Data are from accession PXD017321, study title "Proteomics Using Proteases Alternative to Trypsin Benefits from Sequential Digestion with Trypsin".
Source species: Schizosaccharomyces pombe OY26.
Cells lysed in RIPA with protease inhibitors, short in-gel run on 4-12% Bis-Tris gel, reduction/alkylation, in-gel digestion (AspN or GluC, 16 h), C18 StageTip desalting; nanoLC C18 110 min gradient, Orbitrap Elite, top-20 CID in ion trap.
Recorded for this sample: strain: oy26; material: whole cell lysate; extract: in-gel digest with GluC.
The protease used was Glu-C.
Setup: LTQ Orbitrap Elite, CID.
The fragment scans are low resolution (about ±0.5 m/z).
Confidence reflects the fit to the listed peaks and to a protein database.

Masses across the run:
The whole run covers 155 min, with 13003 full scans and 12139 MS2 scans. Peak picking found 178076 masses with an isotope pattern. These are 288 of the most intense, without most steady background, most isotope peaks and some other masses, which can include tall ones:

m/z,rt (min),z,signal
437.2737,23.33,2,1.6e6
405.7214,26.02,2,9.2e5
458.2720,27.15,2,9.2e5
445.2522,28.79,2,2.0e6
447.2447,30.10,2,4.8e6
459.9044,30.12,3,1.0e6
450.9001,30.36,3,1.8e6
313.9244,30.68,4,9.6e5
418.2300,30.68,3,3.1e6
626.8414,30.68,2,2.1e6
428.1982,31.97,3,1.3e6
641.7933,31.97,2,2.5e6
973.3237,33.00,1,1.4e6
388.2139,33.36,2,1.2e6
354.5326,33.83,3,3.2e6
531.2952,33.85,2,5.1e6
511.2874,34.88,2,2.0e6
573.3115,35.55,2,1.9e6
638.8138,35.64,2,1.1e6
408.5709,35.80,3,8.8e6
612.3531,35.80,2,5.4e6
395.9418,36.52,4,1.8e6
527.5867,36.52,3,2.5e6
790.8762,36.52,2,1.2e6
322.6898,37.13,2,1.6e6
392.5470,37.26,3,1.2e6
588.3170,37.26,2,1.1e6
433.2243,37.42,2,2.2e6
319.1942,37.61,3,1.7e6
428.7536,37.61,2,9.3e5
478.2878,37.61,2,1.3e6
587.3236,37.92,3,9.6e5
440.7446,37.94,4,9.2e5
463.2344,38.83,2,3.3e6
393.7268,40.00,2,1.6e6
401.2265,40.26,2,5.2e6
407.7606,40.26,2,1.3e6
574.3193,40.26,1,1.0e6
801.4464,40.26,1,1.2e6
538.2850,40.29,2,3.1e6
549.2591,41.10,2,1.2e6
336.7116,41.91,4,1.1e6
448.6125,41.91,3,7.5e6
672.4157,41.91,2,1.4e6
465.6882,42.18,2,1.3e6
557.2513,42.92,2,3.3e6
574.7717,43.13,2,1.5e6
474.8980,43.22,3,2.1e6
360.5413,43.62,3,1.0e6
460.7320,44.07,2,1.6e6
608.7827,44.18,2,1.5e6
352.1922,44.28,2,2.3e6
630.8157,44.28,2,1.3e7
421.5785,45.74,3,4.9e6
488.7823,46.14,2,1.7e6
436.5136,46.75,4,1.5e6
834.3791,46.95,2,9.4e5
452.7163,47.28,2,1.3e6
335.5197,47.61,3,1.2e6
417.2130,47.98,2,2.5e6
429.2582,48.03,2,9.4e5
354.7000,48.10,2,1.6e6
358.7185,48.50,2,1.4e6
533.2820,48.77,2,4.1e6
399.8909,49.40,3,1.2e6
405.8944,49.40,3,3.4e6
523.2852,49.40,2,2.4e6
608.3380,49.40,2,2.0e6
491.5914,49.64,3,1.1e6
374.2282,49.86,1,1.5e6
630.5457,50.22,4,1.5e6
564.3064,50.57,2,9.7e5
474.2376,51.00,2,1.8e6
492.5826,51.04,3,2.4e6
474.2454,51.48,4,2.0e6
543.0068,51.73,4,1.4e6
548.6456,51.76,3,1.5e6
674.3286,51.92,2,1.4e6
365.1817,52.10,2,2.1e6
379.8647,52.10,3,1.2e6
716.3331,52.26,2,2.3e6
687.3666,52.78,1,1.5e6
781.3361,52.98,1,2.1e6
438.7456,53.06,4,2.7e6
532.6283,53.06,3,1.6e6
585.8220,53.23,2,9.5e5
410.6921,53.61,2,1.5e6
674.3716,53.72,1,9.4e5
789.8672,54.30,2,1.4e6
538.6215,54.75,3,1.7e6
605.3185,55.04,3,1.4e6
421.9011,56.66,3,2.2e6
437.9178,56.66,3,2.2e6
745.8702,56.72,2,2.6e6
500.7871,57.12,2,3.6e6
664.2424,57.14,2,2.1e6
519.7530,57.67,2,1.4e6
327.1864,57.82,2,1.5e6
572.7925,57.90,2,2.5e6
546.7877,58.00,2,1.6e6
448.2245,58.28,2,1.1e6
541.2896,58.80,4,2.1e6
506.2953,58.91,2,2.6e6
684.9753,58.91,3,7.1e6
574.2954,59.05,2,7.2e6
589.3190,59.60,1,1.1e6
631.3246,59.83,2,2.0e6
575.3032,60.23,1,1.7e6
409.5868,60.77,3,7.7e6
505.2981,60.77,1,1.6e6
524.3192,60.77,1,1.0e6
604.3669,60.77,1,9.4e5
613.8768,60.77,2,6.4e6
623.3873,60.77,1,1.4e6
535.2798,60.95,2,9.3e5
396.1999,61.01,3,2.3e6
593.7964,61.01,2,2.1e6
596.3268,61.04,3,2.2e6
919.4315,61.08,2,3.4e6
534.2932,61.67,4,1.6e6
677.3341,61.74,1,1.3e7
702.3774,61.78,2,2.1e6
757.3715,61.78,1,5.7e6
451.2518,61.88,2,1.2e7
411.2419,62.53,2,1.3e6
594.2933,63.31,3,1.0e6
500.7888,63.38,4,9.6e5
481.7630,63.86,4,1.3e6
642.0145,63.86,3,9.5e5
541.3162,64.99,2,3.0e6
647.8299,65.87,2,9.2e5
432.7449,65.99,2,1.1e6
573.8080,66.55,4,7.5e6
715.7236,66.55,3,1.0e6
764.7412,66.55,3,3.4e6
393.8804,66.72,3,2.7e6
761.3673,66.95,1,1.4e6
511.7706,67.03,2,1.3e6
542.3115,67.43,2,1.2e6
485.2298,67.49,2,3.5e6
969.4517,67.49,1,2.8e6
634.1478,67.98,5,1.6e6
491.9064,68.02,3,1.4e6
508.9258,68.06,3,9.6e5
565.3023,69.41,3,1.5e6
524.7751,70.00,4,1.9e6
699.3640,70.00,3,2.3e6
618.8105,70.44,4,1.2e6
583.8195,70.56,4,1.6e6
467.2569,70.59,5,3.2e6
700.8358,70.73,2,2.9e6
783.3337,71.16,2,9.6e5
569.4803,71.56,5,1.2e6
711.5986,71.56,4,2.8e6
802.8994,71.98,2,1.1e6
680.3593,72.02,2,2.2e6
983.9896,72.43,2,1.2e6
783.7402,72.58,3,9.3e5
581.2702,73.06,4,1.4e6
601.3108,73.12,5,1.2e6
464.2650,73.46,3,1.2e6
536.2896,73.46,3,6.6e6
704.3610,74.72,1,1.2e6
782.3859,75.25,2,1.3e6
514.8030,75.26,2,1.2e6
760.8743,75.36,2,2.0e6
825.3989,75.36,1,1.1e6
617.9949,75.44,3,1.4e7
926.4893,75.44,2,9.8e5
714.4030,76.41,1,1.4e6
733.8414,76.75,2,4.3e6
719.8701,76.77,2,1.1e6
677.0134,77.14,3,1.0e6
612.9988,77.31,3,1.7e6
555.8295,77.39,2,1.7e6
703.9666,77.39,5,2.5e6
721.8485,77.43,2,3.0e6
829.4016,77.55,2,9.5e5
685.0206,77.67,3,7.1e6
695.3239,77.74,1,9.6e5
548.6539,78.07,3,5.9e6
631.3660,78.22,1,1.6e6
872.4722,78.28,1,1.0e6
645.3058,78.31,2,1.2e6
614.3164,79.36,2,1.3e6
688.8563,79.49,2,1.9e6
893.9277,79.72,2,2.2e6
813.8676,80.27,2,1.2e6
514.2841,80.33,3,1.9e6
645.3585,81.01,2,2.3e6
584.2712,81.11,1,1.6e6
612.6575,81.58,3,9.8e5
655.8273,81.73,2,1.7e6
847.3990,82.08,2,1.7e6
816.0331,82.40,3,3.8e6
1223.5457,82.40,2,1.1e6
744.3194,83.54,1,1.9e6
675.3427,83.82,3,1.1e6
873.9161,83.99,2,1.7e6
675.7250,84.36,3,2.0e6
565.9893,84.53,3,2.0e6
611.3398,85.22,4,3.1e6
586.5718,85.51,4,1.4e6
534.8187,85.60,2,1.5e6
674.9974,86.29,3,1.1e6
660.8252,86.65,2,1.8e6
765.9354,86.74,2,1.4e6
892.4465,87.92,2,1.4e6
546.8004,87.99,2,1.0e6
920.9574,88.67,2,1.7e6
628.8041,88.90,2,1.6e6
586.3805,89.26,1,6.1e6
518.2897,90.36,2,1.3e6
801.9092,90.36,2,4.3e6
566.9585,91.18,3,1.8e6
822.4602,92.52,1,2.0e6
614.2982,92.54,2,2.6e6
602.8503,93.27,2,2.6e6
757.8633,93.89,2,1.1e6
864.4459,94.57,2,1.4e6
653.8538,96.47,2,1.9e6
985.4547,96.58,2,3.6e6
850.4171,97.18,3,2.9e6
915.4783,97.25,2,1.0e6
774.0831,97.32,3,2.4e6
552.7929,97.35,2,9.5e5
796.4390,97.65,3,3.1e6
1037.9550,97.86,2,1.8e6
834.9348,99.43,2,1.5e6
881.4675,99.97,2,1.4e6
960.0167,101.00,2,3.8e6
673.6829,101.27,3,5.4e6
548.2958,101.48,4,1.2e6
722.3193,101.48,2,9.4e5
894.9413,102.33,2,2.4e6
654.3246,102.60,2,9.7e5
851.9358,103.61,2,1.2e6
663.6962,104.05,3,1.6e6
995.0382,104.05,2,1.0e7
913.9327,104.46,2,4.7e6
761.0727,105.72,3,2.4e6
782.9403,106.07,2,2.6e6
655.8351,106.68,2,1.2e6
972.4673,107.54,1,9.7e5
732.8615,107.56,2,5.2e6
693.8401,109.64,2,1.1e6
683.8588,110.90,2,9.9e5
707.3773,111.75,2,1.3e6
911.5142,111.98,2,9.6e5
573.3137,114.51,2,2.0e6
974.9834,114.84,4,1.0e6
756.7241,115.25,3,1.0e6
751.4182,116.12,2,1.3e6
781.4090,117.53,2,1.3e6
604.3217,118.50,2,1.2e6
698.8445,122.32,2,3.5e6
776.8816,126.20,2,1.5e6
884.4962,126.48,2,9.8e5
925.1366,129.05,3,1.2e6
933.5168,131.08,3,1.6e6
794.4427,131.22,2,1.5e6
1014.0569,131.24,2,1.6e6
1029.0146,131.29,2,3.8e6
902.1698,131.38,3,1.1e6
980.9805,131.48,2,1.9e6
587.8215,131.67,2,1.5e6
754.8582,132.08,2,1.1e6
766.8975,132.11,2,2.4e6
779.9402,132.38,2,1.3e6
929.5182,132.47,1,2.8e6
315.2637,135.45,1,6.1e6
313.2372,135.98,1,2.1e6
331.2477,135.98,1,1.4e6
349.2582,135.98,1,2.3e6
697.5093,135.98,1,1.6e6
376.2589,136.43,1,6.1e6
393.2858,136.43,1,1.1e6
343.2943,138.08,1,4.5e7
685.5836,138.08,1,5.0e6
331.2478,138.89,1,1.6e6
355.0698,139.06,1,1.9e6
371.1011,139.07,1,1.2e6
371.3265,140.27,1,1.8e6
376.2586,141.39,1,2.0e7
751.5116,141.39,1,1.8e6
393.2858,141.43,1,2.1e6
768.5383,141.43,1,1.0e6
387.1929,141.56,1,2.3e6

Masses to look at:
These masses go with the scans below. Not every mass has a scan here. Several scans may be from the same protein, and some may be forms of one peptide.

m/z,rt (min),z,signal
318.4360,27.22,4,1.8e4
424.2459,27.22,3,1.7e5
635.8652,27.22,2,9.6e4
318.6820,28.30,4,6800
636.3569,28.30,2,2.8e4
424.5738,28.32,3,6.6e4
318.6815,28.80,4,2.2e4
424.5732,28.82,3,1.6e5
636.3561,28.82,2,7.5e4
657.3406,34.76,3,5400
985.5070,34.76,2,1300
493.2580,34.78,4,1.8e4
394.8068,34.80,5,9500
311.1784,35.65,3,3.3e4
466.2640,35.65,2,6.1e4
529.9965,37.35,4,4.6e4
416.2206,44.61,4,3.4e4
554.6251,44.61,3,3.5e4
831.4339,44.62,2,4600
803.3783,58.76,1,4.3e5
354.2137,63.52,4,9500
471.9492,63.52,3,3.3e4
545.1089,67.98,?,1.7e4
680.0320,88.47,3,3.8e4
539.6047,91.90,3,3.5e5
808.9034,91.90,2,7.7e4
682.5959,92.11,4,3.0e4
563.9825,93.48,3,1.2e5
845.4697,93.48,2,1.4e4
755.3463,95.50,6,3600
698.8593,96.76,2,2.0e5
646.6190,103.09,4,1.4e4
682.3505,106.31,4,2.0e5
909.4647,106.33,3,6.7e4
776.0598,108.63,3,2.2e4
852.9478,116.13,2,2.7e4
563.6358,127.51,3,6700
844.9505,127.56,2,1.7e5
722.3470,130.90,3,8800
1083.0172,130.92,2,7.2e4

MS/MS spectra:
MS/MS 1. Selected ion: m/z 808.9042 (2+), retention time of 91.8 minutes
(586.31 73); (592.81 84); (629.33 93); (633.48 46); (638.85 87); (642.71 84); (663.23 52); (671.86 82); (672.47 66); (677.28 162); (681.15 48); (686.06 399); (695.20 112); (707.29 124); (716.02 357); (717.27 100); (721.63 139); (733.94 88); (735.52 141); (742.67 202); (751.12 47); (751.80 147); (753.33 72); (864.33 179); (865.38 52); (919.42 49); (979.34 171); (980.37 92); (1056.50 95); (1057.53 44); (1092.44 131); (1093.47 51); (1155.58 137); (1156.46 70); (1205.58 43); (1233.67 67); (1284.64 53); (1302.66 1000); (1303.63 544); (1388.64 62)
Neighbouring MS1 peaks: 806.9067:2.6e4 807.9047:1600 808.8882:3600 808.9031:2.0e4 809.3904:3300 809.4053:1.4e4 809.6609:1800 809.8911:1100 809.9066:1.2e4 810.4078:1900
Potential peptides:
1. SVKPIIDFMSDHVE: 99%
Source protein: Hexokinase-2 (hxk2, P50521)
Labelled peaks: 1302.66 (y11) | 1303.63 (y11 isotope) | 686.06 (b12 2+) | 716.02 (y12 2+) | 864.33 (y7) | 979.34 (y8) | 735.52 (b7-H2O or b13 2+) | 1092.44 (y9) | 717.27 (y6) | 980.37 (y8 isotope) | 586.31 (y5) | 753.33 (b7) | 1233.67 (b11) | 1284.64 (y11-H2O) | 865.38 (y7 isotope) | 1093.47 (y9 isotope)

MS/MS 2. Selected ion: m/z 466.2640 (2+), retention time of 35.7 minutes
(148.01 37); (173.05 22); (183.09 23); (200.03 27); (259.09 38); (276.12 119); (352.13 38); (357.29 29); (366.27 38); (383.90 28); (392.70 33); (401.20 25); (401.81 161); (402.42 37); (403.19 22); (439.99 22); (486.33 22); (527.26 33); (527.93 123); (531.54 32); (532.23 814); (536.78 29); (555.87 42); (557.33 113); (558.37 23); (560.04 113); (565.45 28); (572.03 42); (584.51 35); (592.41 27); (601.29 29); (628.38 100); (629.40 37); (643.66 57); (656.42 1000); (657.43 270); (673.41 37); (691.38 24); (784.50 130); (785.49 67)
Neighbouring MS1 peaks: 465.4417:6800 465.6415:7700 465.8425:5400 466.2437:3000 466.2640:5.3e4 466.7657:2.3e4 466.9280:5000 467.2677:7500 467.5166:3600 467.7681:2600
Potential peptides:
1. SLREAVKE: 99%
Source protein: Hexokinase-2 (hxk2, P50521)
Labelled peaks: 656.42 (b6) | 657.43 (b6 isotope) | 784.50 (b7) | 276.12 (y2) | 557.33 (b5) | 628.38 (a6) | 785.49 (b7 isotope) | 259.09 (y2-NH3) | 366.27 (y6 2+) | 148.01 (y1) | 183.09 (b2-H2O) | 486.33 (b4)

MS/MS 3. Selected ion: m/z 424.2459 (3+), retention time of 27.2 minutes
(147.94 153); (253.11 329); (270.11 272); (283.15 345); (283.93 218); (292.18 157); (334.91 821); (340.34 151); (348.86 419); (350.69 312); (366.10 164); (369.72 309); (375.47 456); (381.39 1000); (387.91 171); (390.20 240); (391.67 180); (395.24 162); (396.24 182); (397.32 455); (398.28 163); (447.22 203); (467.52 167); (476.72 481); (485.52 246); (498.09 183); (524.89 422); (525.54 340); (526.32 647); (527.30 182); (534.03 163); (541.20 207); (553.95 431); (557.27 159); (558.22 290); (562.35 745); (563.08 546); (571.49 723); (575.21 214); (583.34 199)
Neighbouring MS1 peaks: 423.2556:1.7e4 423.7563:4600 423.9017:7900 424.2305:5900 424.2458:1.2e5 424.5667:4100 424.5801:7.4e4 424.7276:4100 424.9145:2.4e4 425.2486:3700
Potential peptides:
1. LRQKGLQKNGE: 99%
Source protein: Hexokinase-2 (hxk2, P50521)
Labelled peaks: 562.35 (b10 2+) | 526.32 (b4) | 476.72 (b8 2+) | 375.47 (b10 3+) | 348.86 (b6 2+) | 270.11 (b2) | 575.21 (y5) | 447.22 (y4) | 583.34 (b5) | 527.30 (b4 isotope) | 534.03 (b9 2+) | 292.18 (b5 2+ or y8 3+) | 147.94 (y1)

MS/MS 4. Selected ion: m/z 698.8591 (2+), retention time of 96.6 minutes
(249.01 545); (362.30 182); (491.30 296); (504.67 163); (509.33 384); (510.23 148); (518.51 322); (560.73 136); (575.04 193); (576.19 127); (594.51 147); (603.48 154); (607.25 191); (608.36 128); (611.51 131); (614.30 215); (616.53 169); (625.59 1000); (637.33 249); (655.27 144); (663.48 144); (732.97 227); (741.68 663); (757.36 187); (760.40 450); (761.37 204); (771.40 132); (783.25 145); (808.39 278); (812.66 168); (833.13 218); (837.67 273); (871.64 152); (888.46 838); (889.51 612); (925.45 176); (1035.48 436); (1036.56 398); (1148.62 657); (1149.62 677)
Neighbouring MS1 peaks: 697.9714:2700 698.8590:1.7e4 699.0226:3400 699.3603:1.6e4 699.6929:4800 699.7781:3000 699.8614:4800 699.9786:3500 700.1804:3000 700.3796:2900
Potential peptides:
1. AINKDFAQFLTE: 99%
Source protein: Hexokinase-2 (hxk2, P50521)
Labelled peaks: 625.59 (b11 2+) | 888.46 (b8) | 1148.62 (b10) | 889.51 (b8 isotope) | 249.01 (y2) | 760.40 (b7) | 1035.48 (b9) | 509.33 (y4) | 518.51 (b9 2+) | 491.30 (y4-H2O) | 637.33 (y5) | 761.37 (b7 isotope) | 575.04 (b10 2+) | 362.30 (y3) | 510.23 (y4 isotope) | 663.48 (y11 2+)

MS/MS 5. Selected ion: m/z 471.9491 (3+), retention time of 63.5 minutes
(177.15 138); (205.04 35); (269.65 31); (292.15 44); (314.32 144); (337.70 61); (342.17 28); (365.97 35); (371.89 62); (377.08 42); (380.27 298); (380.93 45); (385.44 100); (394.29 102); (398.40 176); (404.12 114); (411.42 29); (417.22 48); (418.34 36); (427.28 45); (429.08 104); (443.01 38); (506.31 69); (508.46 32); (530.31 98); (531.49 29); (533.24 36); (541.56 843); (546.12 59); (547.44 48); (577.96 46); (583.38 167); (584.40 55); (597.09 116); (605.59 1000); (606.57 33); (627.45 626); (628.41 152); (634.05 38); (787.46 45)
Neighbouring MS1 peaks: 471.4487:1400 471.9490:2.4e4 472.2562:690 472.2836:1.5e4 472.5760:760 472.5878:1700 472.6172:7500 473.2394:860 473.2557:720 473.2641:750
Potential peptides:
1. GFKARNLPIRIE: 99%
Source protein: Hexokinase-2 (hxk2, P50521)
Labelled peaks: 605.59 (y10 2+) | 541.56 (y9 2+) | 627.45 (y5) | 628.41 (y5 isotope) | 314.32 (y5 2+) | 177.15 (a2) | 404.12 (b4 or y10 3+) | 394.29 (b7 2+) | 385.44 (b7-H2O 2+ or b10 3+) | 530.31 (y4) | 417.22 (y3) | 787.46 (b7) | 634.05 (b11 2+) | 205.04 (b2) | 531.49 (y4 isotope)

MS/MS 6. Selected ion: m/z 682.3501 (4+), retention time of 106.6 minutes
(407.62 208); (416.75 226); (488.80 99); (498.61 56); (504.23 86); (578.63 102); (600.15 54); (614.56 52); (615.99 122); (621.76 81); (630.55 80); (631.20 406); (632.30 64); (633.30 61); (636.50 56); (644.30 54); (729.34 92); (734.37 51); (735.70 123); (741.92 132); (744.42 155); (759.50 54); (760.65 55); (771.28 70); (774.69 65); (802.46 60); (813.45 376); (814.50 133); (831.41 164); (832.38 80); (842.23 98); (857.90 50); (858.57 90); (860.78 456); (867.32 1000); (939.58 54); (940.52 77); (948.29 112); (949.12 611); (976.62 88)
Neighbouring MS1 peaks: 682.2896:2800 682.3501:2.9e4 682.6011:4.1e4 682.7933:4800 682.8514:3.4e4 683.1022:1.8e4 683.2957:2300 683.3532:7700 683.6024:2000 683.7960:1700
Potential peptides:
1. ANFQQAVKKLVNDFEYPTESLRE: 99%
Source protein: Hexokinase-2 (hxk2, P50521)
Labelled peaks: 867.32 (b15 2+) | 860.78 (b22 3+) | 831.41 (y7) | 948.29 (b16 2+) | 578.63 (b15 3+) | 729.34 (b13 2+) | 504.23 (y4) | 832.38 (y7 isotope) | 802.46 (b14 2+) | 759.50 (b7) | 939.58 (b16-H2O 2+) | 614.56 (b11 2+) | 734.37 (y6) | 857.90 (b15-H2O 2+)

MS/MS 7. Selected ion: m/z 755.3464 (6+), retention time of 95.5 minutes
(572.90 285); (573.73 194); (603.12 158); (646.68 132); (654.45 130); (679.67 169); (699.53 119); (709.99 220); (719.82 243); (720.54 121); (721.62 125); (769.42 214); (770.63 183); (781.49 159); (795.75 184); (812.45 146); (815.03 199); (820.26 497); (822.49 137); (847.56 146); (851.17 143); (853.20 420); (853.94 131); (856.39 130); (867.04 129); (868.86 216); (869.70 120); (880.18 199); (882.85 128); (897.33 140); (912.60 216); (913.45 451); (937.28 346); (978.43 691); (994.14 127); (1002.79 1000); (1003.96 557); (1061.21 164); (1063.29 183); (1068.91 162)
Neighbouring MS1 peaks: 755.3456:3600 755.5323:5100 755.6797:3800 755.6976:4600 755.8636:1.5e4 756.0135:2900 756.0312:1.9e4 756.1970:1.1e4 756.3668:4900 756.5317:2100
Potential peptides: unassigned

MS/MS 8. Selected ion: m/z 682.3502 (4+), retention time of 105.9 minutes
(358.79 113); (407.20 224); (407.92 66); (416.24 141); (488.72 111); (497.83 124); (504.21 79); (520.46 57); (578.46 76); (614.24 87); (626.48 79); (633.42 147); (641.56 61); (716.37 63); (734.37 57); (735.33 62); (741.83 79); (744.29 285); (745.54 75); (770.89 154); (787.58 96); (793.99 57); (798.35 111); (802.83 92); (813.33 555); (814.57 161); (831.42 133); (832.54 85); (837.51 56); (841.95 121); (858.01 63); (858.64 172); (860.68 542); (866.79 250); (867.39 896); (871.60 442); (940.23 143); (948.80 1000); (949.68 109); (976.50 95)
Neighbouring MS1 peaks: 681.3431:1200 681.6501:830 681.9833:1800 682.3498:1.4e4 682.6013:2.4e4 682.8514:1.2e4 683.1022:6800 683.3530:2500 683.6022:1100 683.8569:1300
The same precursor as scan 6. Recurring here: that scan's b15 2+, b15 3+, b22 3+, y4, y6 and y7.
Potential peptides:
1. ANFQQAVKKLVNDFEYPTESLRE: 90%
Source protein: Hexokinase-2 (hxk2, P50521)
Labelled peaks: 948.80 (b16 2+) | 867.39 (b15 2+) | 813.33 (y7-H2O) | 860.68 (b22 3+) | 770.89 (b20 3+) | 633.42 (y5) | 416.24 (y7 2+) | 831.42 (y7) | 497.83 (y8 2+) | 976.50 (y8-H2O) | 614.24 (y15 3+ or b11 2+) | 832.54 (y7 isotope) | 504.21 (y4) | 578.46 (b15 3+) | 716.37 (y6-H2O) | 858.01 (b15-H2O 2+) | 734.37 (y6)

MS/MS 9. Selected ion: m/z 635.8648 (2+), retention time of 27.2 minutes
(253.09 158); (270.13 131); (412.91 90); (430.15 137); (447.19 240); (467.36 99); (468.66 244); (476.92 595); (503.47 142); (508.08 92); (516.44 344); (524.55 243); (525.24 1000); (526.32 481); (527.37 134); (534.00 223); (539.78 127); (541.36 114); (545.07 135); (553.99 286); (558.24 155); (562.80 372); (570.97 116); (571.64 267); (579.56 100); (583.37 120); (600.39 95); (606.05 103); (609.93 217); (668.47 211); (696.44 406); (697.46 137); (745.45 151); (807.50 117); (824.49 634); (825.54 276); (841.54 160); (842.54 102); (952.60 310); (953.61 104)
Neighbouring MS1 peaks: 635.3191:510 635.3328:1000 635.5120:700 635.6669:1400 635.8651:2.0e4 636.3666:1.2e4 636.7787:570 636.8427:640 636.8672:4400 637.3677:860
The same neutral mass as scan 3, in a different charge state and at about the same time. Recurring here: that scan's b2, b5, b8 2+, b9 2+, b10 2+ and y4.
Potential peptides:
1. LRQKGLQKNGE: 99%
Source protein: Hexokinase-2 (hxk2, P50521)
Labelled peaks: 824.49 (b7) | 476.92 (b8 2+) | 696.44 (b6) | 562.80 (b10 2+) | 952.60 (b8) | 825.54 (b7 isotope) | 447.19 (y4) | 534.00 (b9 2+) | 668.47 (a6) | 253.09 (b2-NH3) | 558.24 (y5-NH3) | 745.45 (y7) | 430.15 (y4-NH3) | 697.46 (b6 isotope) | 270.13 (b2) | 583.37 (b5) | 807.50 (b7-NH3) | 953.61 (b8 isotope) | 579.56 (y10 2+) | 412.91 (b7 2+)

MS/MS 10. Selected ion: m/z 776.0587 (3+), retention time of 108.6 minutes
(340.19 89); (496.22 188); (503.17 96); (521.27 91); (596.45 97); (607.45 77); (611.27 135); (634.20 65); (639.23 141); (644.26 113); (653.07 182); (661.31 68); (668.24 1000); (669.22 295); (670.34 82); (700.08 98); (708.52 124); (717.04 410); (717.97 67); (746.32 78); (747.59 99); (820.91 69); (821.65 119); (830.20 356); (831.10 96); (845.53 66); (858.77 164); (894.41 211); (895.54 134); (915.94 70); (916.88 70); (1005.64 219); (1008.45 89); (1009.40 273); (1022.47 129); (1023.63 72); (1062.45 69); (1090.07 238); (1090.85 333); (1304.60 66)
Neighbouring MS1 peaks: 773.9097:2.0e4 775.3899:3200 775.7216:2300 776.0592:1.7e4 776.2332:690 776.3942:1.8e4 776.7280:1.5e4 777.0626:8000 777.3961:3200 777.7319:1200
Potential peptides:
1. FGGTNLRVC(+57.02)WIQLLGDGKYE: 99%
Source protein: Hexokinase-2 (hxk2, P50521)
Labelled peaks: 668.24 (y6) | 717.04 (b12 2+) | 830.20 (b14 2+) | 669.22 (y6 isotope) | 1090.07 (y19 2+ or b19 2+) | 894.41 (y8) | 496.22 (y4) | 653.07 (b11 2+) | 858.77 (b15 2+) | 611.27 (y5) | 895.54 (y8 isotope) | 1022.47 (y9) | 644.26 (b11-NH3 2+ or b11-H2O 2+) | 596.45 (b10 2+) | 503.17 (b9 2+) | 1008.45 (b18 2+) | 746.32 (b7) | 1023.63 (y9 isotope) | 915.94 (b16 2+) | 820.91 (b14-H2O 2+) | 661.31 (y11 2+) | 845.53 (b8) | 1304.60 (b11)

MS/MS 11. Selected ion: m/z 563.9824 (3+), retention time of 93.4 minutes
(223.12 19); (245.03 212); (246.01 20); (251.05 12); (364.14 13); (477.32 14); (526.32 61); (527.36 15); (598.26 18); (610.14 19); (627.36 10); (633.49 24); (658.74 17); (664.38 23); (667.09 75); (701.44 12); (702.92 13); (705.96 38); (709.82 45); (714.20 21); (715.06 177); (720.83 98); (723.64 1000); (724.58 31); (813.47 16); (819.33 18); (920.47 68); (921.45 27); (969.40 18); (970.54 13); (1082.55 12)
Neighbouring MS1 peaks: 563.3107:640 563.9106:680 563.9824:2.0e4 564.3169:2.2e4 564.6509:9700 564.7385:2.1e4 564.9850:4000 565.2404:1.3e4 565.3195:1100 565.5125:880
Potential peptides:
1. SYLLRWTKGLNIPE: 99%
Source protein: Hexokinase-2 (hxk2, P50521)
Labelled peaks: 723.64 (b12 2+) | 245.03 (y2) | 720.83 (y12 2+) | 667.09 (b11 2+) | 920.47 (b7) | 921.45 (b7 isotope) | 633.49 (b5) | 664.38 (y11 2+)

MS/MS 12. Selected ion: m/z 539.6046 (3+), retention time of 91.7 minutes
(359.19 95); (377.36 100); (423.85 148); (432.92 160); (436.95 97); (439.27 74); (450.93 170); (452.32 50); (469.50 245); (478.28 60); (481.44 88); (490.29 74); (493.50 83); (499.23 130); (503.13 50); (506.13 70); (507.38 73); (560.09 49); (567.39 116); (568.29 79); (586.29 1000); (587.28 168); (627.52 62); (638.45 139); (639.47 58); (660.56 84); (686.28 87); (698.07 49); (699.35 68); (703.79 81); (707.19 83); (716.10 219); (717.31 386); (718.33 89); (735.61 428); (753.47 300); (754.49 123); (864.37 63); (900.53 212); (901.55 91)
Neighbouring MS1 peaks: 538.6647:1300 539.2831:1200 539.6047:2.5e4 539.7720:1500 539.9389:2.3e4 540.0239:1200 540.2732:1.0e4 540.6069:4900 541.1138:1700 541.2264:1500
The same neutral mass as scan 1, in a different charge state and at about the same time. Shared peaks include that scan's b7, y5, y6, y7 and y12 2+.
Potential peptides:
1. SVKPIIDFMSDHVE: 99%
Source protein: Hexokinase-2 (hxk2, P50521)
Labelled peaks: 586.29 (y5) | 735.61 (b13 2+) | 717.31 (y6) | 753.47 (b7) | 716.10 (y12 2+) | 900.53 (b8) | 450.93 (b8 2+) | 587.28 (y5 isotope) | 432.92 (y7 2+) | 423.85 (y7-H2O 2+) | 638.45 (b6) | 499.23 (y4) | 754.49 (b7 isotope) | 377.36 (b7 2+) | 359.19 (y6 2+) | 901.55 (b8 isotope) | 718.33 (y6 isotope) | 481.44 (y8-H2O 2+) | 490.29 (y8 2+) | 699.35 (y6-H2O) | 864.37 (y7) | 639.47 (b6 isotope) | 560.09 (b10 2+)

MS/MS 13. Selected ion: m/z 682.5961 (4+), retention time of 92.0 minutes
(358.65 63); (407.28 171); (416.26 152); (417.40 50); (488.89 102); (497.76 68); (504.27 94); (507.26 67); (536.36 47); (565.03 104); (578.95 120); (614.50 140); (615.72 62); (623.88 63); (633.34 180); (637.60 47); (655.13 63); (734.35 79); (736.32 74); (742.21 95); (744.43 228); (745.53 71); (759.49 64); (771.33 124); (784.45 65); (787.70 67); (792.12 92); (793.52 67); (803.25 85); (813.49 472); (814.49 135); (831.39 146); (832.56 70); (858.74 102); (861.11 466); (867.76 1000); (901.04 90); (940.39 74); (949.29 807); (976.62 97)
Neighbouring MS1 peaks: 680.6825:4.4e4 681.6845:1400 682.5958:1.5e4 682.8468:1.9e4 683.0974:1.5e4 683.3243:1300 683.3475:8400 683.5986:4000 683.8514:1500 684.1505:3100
Relative to scan 8, this peptide measures about 0.98 Da heavier. The peaks in common include scan 8's b20 3+, b22 3+, y4, y5, y6, y7, y7 2+ and y8 2+.
Potential peptides:
1. ANFQQAVKKLVN(+0.98)DFEYPTESLRE: 70%
2. AN(+0.98)FQQAVKKLVNDFEYPTESLRE: 15%
The site of the modification is ambiguous.
Source protein: Hexokinase-2 (hxk2, P50521)
Labelled peaks under the best match: 867.76 (b15 2+) | 949.29 (b16 2+) | 813.49 (y7-H2O) | 861.11 (b22 3+) | 633.34 (y5) | 416.26 (y7 2+) | 831.39 (y7) | 614.50 (b11 2+ or y15 3+) | 814.49 (y7-H2O isotope) | 771.33 (b20 3+) | 578.95 (b15 3+) | 565.03 (b10 2+) | 504.27 (y4) | 803.25 (b14 2+) | 734.35 (y6) | 832.56 (y7 isotope) | 497.76 (y8 2+) | 759.49 (b7)

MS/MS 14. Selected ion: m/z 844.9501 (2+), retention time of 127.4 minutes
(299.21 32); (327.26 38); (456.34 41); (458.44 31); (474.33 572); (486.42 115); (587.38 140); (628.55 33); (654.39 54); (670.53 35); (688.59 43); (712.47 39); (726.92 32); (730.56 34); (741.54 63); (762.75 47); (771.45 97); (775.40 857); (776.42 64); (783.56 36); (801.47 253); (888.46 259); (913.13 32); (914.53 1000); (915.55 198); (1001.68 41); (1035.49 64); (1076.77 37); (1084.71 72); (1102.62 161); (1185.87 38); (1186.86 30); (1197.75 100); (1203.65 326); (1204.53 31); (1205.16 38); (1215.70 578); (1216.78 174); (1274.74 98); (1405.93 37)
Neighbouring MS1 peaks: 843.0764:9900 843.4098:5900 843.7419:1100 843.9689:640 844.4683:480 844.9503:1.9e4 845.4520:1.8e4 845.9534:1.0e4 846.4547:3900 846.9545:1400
Potential peptides:
1. VLAMAPAFISTLPTGAE: 99%
Source protein: Hexokinase-2 (hxk2, P50521)
Labelled peaks: 914.53 (b9) | 775.40 (y8) | 1215.70 (b12) | 474.33 (y5) | 1203.65 (y12) | 888.46 (y9) | 801.47 (b8) | 915.55 (b9 isotope) | 1216.78 (b12 isotope) | 1102.62 (b11) | 587.38 (y6) | 486.42 (b5) | 1197.75 (b12-H2O) | 1274.74 (y13) | 1084.71 (b11-H2O) | 1035.49 (y10) | 776.42 (y8 isotope) | 654.39 (b7) | 1001.68 (b10) | 456.34 (y5-H2O) | 783.56 (b8-H2O) | 458.44 (a5) | 1204.53 (y12 isotope)

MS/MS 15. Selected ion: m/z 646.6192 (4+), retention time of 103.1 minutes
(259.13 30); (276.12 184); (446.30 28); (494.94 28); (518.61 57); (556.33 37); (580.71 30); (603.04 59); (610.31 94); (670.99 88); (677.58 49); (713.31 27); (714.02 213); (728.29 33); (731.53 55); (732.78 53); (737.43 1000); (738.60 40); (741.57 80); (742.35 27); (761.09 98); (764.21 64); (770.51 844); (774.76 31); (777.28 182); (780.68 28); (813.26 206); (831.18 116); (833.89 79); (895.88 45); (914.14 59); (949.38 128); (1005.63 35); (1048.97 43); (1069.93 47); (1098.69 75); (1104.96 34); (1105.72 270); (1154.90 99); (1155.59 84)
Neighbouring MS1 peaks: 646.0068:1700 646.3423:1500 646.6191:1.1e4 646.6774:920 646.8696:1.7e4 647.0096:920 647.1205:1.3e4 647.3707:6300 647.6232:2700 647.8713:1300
Potential peptides:
1. KLISIGIAKDGSGIGAALC(+57.02)ALQAVKE: 90%
Source protein: Hexokinase-2 (hxk2, P50521)
Labelled peaks: 737.43 (b23 3+) | 770.51 (b24 3+) | 813.26 (y25-H2O 3+ or b25 3+) | 276.12 (y2) | 777.28 (b17 2+) | 949.38 (b20 2+) | 1154.90 (b24 2+) | 670.99 (b21 3+) | 1155.59 (y11-H2O or a12) | 677.58 (b14 2+) | 1069.93 (b22 2+) | 1005.63 (b21 2+) | 259.13 (y2-NH3) | 446.30 (y4)

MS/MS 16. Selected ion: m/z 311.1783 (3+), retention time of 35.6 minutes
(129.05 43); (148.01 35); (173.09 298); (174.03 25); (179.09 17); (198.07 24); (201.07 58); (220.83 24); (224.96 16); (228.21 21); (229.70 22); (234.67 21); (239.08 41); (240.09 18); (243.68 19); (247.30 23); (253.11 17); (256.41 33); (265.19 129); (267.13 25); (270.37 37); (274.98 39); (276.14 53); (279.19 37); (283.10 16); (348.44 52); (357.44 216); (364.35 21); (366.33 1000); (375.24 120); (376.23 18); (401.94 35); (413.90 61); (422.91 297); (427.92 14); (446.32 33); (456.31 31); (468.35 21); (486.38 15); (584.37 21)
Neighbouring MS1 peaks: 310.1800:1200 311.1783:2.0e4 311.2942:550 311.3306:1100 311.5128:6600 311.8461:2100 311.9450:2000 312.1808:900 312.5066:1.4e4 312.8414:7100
Same neutral mass as scan 2, at another charge and at about the same time. The peaks in common include scan 2's y1, y2 and y6 2+.
Potential peptides:
1. SLREAVKE: 99%
Source protein: Hexokinase-2 (hxk2, P50521)
Labelled peaks: 366.33 (y6 2+) | 173.09 (a2) | 422.91 (y7 2+) | 357.44 (y6-H2O 2+ or b3) | 375.24 (y3) | 201.07 (b2) | 276.14 (y2) | 148.01 (y1) | 446.32 (y4) | 376.23 (y3 isotope)

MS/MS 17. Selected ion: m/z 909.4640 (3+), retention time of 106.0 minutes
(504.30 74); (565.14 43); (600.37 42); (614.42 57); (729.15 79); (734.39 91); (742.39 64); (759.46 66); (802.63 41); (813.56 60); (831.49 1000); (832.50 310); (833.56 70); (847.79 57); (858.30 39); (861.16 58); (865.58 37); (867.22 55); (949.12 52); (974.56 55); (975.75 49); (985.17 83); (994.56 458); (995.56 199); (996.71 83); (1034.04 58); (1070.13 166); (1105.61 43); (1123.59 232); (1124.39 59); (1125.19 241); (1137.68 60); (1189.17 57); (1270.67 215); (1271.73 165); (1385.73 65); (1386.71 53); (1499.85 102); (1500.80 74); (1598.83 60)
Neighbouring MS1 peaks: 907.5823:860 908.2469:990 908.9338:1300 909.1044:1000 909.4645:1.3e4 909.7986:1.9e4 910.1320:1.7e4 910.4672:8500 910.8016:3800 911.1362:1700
Same neutral mass as scan 6, in a different charge state. Recurring here: that scan's b7, b11 2+, b13 2+, b14 2+, b15 2+, y4, y6 and y7.
Potential peptides:
1. ANFQQAVKKLVNDFEYPTESLRE: 99%
Source protein: Hexokinase-2 (hxk2, P50521)
Labelled peaks: 831.49 (y7) | 994.56 (y8) | 832.50 (y7 isotope) | 1123.59 (y9) | 1270.67 (y10) | 995.56 (y8 isotope) | 1271.73 (y10 isotope) | 1499.85 (y12) | 734.39 (y6) | 729.15 (b13 2+) | 504.30 (y4) | 1500.80 (y12 isotope) | 759.46 (b7) | 1385.73 (y11) | 742.39 (b7-NH3) | 813.56 (y7-H2O) | 1598.83 (y13) | 1124.39 (y9 isotope) | 1034.04 (y17 2+) | 614.42 (b11 2+) | 867.22 (b15 2+) | 1386.71 (y11 isotope) | 1105.61 (y9-H2O) | 565.14 (b10 2+) | 802.63 (b14 2+)

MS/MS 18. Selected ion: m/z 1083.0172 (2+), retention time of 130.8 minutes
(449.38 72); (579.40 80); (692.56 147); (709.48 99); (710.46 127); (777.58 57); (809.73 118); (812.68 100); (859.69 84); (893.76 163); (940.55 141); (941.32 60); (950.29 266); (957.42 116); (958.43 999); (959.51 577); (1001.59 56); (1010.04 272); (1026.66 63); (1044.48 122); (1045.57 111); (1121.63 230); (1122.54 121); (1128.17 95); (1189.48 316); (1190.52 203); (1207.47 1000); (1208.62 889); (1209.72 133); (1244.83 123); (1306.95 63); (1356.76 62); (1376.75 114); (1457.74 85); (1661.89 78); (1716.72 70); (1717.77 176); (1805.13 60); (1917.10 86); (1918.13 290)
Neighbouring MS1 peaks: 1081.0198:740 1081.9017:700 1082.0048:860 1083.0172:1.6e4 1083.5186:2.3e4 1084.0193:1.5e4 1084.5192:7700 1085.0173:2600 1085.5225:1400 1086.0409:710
Potential peptides:
1. YLPMGFTFSYPANQVSITE: 90%
Source protein: Hexokinase-2 (hxk2, P50521)
Labelled peaks: 1207.47 (b10) | 958.43 (y9) | 1208.62 (y11) | 959.51 (y9 isotope) | 1189.48 (b10-H2O) | 1121.63 (y10) | 940.55 (y9-H2O) | 1209.72 (y11 isotope) | 1044.48 (b9) | 1122.54 (y10 isotope) | 957.42 (b8) | 709.48 (b6) | 1917.10 (b17) | 449.38 (y4) | 1716.72 (b15) | 1026.66 (b9-H2O)

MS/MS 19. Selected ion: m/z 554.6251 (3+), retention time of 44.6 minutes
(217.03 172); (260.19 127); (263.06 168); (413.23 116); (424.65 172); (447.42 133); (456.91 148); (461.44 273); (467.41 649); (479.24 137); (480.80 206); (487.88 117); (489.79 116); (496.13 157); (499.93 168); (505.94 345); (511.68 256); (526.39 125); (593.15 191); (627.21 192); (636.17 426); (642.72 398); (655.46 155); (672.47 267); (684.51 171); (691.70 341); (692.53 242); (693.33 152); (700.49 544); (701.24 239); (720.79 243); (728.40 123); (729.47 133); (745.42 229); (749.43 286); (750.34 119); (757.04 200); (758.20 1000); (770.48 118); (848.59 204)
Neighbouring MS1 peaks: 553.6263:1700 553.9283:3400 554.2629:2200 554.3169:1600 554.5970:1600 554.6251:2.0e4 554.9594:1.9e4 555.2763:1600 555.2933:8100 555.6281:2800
Relative to scan 3, the neutral mass is about 391.14 Da heavier. The peaks in common include that scan's y4. Shifted by that mass, divided by the ion's charge: that scan's b8 2+ to 672.47 (b11 2+ here), b9 2+ to 729.47 (b12 2+ here).
Potential peptides:
1. FDELRQKGLQKNGE: 99%
Source protein: Hexokinase-2 (hxk2, P50521)
Labelled peaks: 758.20 (b13 2+ or y13 2+) | 467.41 (y12 3+) | 700.49 (y12 2+) | 636.17 (y11 2+) | 505.94 (y13 3+ or b13 3+) | 672.47 (b11 2+) | 745.42 (y7) | 263.06 (b2) | 447.42 (y4) | 729.47 (b12 2+) | 487.88 (b8 2+)

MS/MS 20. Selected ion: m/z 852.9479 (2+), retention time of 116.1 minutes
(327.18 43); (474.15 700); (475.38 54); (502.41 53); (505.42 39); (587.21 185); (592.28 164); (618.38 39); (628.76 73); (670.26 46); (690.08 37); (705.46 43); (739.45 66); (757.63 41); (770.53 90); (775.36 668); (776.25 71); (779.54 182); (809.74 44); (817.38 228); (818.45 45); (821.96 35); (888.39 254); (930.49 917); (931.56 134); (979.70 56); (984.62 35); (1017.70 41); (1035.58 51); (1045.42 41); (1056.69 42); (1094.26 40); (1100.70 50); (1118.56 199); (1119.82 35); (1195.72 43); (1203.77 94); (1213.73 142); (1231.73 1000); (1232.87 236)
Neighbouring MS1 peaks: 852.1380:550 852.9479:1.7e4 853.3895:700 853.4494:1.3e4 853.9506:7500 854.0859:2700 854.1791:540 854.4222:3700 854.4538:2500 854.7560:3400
Against scan 14, the neutral mass is about 16.00 Da heavier. The peaks in common include scan 14's y5, y6, y8, y9, y10 and y12. Moved by the same mass: that scan's b5 to 502.41, b8 to 817.38, b9 to 930.49, b11 to 1118.56, b12 to 1231.73.
Potential peptides:
1. VLAM(+15.99)APAFISTLPTGAE: 90%
Source protein: Hexokinase-2 (hxk2, P50521)
Labelled peaks: 1231.73 (b12) | 930.49 (b9) | 474.15 (y5) | 775.36 (y8) | 888.39 (y9) | 1232.87 (b12 isotope) | 817.38 (b8) | 1118.56 (b11) | 587.21 (y6) | 1213.73 (b12-H2O) | 931.56 (b9 isotope) | 1203.77 (y12) | 776.25 (y8 isotope) | 502.41 (b5) | 1035.58 (y10) | 1100.70 (b11-H2O) | 818.45 (b8 isotope)

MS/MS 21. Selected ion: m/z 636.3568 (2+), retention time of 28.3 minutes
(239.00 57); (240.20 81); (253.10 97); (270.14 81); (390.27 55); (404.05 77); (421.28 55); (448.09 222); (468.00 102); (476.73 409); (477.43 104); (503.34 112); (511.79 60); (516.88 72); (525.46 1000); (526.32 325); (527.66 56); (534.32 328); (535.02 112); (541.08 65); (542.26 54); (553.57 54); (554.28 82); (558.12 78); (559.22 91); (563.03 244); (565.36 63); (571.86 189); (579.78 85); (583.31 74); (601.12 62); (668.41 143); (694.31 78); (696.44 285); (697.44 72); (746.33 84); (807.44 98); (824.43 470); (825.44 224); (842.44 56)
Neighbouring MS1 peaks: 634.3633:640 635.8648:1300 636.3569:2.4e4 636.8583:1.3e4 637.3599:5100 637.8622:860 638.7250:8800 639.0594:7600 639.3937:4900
Against scan 3, the neutral mass is about 0.98 Da heavier. Shared peaks include scan 3's b2, b5, b8 2+ and b9 2+.
Potential peptides:
1. LRQKGLQKN(+0.98)GE: 95%
Source protein: Hexokinase-2 (hxk2, P50521)
Labelled peaks: 824.43 (b7) | 476.73 (b8 2+) | 534.32 (b9 2+) | 696.44 (b6) | 563.03 (b10 2+) | 825.44 (b7 isotope) | 448.09 (y4) | 668.41 (a6) | 807.44 (b7-NH3) | 253.10 (b2-NH3) | 559.22 (y5-NH3) | 579.78 (y10 2+) | 746.33 (y7) | 270.14 (b2) | 558.12 (y5-H2O) | 583.31 (b5) | 697.44 (b6 isotope) | 565.36 (b5-H2O)

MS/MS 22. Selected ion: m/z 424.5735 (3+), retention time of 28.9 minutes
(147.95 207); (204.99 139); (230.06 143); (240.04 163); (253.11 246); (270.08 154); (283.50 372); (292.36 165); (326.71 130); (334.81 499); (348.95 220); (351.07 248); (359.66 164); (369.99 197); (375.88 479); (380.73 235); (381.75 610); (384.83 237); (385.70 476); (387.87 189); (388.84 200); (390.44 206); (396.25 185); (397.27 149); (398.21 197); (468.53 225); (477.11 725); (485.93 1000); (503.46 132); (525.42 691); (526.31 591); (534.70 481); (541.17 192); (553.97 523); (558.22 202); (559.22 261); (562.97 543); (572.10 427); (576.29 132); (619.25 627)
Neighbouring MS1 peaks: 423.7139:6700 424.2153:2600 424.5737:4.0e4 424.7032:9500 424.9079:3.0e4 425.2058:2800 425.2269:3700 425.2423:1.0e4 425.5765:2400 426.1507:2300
Same neutral mass as scan 21, in a different charge state. Shared peaks include that scan's b2, b8 2+, b9 2+ and b10 2+.
Potential peptides:
1. LRQKGLQKN(+0.98)GE: 98%
Source protein: Hexokinase-2 (hxk2, P50521)
Labelled peaks: 477.11 (b8 2+) | 562.97 (b10 2+) | 534.70 (b9 2+) | 375.88 (b10 3+) | 253.11 (b2-NH3) | 348.95 (b6 2+) | 147.95 (y1) | 398.21 (b3) | 292.36 (b5 2+ or y8 3+) | 270.08 (b2) | 204.99 (y2) | 576.29 (y5)

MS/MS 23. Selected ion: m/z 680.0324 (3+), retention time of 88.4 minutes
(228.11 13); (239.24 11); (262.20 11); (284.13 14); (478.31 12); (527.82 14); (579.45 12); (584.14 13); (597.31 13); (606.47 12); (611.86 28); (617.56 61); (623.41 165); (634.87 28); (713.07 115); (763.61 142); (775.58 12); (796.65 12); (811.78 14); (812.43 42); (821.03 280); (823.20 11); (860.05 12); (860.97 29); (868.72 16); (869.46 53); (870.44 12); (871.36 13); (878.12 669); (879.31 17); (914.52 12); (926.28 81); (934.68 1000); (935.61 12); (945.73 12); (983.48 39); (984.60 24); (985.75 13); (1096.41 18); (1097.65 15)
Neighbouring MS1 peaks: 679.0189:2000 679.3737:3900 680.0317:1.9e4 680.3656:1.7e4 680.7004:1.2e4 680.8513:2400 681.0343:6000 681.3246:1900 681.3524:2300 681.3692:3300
Potential peptides:
1. AVINDTVGTLVTRAYTSKE: 99%
Source protein: Hexokinase-2 (hxk2, P50521)
Labelled peaks: 934.68 (y17 2+) | 878.12 (y16 2+) | 821.03 (y15 2+) | 623.41 (y17 3+) | 763.61 (y14 2+) | 713.07 (y13 2+) | 926.28 (y17-NH3 2+) | 634.87 (y11 2+)

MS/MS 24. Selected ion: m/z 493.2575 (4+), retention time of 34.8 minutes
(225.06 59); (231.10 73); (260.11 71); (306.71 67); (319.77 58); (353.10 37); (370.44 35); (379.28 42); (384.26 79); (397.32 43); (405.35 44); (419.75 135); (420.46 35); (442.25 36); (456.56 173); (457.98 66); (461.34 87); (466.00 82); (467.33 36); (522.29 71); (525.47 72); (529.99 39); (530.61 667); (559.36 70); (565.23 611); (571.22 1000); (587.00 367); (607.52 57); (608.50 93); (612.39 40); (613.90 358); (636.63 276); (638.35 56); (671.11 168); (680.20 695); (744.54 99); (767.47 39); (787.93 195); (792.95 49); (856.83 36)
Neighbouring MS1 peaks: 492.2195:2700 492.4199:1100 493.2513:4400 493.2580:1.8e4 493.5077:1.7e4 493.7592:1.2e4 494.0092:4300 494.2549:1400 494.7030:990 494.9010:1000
Potential peptides:
1. MKHSKSVLPREC(+57.02)VRNE: 95%
Source protein: Hexokinase-2 (hxk2, P50521)
Labelled peaks: 571.22 (y14 3+) | 680.20 (y11 2+) | 530.61 (y8 2+) | 587.00 (y9 2+) | 613.90 (y15 3+) | 636.63 (y10 2+) | 456.56 (b8 2+) | 671.11 (y11-H2O 2+) | 608.50 (b15 3+) | 260.11 (b2) | 306.71 (b5 2+) | 397.32 (b3) | 379.28 (b3-H2O) | 612.39 (b5)

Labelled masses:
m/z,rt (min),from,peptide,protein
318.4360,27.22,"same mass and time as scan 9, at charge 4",LRQKGLQKNGE,hxk2
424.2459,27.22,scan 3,LRQKGLQKNGE,hxk2
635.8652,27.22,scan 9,LRQKGLQKNGE,hxk2
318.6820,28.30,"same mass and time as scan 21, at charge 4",LRQKGLQKN(+0.98)GE,hxk2
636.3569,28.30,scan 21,LRQKGLQKN(+0.98)GE,hxk2
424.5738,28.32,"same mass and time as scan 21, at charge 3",LRQKGLQKN(+0.98)GE,hxk2
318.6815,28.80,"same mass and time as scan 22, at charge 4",LRQKGLQKN(+0.98)GE,hxk2
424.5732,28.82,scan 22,LRQKGLQKN(+0.98)GE,hxk2
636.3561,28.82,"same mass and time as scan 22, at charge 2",LRQKGLQKN(+0.98)GE,hxk2
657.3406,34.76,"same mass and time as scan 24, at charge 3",MKHSKSVLPREC(+57.02)VRNE,hxk2
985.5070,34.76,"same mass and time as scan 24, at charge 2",MKHSKSVLPREC(+57.02)VRNE,hxk2
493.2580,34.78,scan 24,MKHSKSVLPREC(+57.02)VRNE,hxk2
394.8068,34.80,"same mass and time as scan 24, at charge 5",MKHSKSVLPREC(+57.02)VRNE,hxk2
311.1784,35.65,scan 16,SLREAVKE,hxk2
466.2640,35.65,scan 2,SLREAVKE,hxk2
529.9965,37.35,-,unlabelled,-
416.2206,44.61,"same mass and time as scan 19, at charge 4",FDELRQKGLQKNGE,hxk2
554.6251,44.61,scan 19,FDELRQKGLQKNGE,hxk2
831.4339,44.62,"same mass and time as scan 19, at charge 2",FDELRQKGLQKNGE,hxk2
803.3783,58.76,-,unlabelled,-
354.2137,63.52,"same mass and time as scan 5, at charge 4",GFKARNLPIRIE,hxk2
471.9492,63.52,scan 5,GFKARNLPIRIE,hxk2
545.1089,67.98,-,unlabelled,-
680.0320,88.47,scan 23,AVINDTVGTLVTRAYTSKE,hxk2
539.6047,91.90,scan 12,SVKPIIDFMSDHVE,hxk2
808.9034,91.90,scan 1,SVKPIIDFMSDHVE,hxk2
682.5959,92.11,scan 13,ANFQQAVKKLVN(+0.98)DFEYPTESLRE (site uncertain),hxk2
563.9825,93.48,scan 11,SYLLRWTKGLNIPE,hxk2
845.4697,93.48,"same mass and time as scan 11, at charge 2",SYLLRWTKGLNIPE,hxk2
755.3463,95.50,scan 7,unlabelled,-
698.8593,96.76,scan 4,AINKDFAQFLTE,hxk2
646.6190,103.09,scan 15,KLISIGIAKDGSGIGAALC(+57.02)ALQAVKE,hxk2
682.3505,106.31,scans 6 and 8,ANFQQAVKKLVNDFEYPTESLRE,hxk2
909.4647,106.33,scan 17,ANFQQAVKKLVNDFEYPTESLRE,hxk2
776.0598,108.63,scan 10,FGGTNLRVC(+57.02)WIQLLGDGKYE,hxk2
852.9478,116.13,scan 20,VLAM(+15.99)APAFISTLPTGAE,hxk2
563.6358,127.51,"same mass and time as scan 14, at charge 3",VLAMAPAFISTLPTGAE,hxk2
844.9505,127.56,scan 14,VLAMAPAFISTLPTGAE,hxk2
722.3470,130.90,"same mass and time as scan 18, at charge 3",YLPMGFTFSYPANQVSITE,hxk2
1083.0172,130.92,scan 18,YLPMGFTFSYPANQVSITE,hxk2

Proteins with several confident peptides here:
- Scans 1, 2, 3, 4, 5, 6, 8, 9, 10, 11, 12, 13, 14, 15, 16, 17, 18, 19, 20, 21, 22, 23 and 24: 14 peptides of Hexokinase-2 (hxk2, P50521). These scans cover residues 3-60, 69-118, 136-211 and 425-450 of its 455 residues.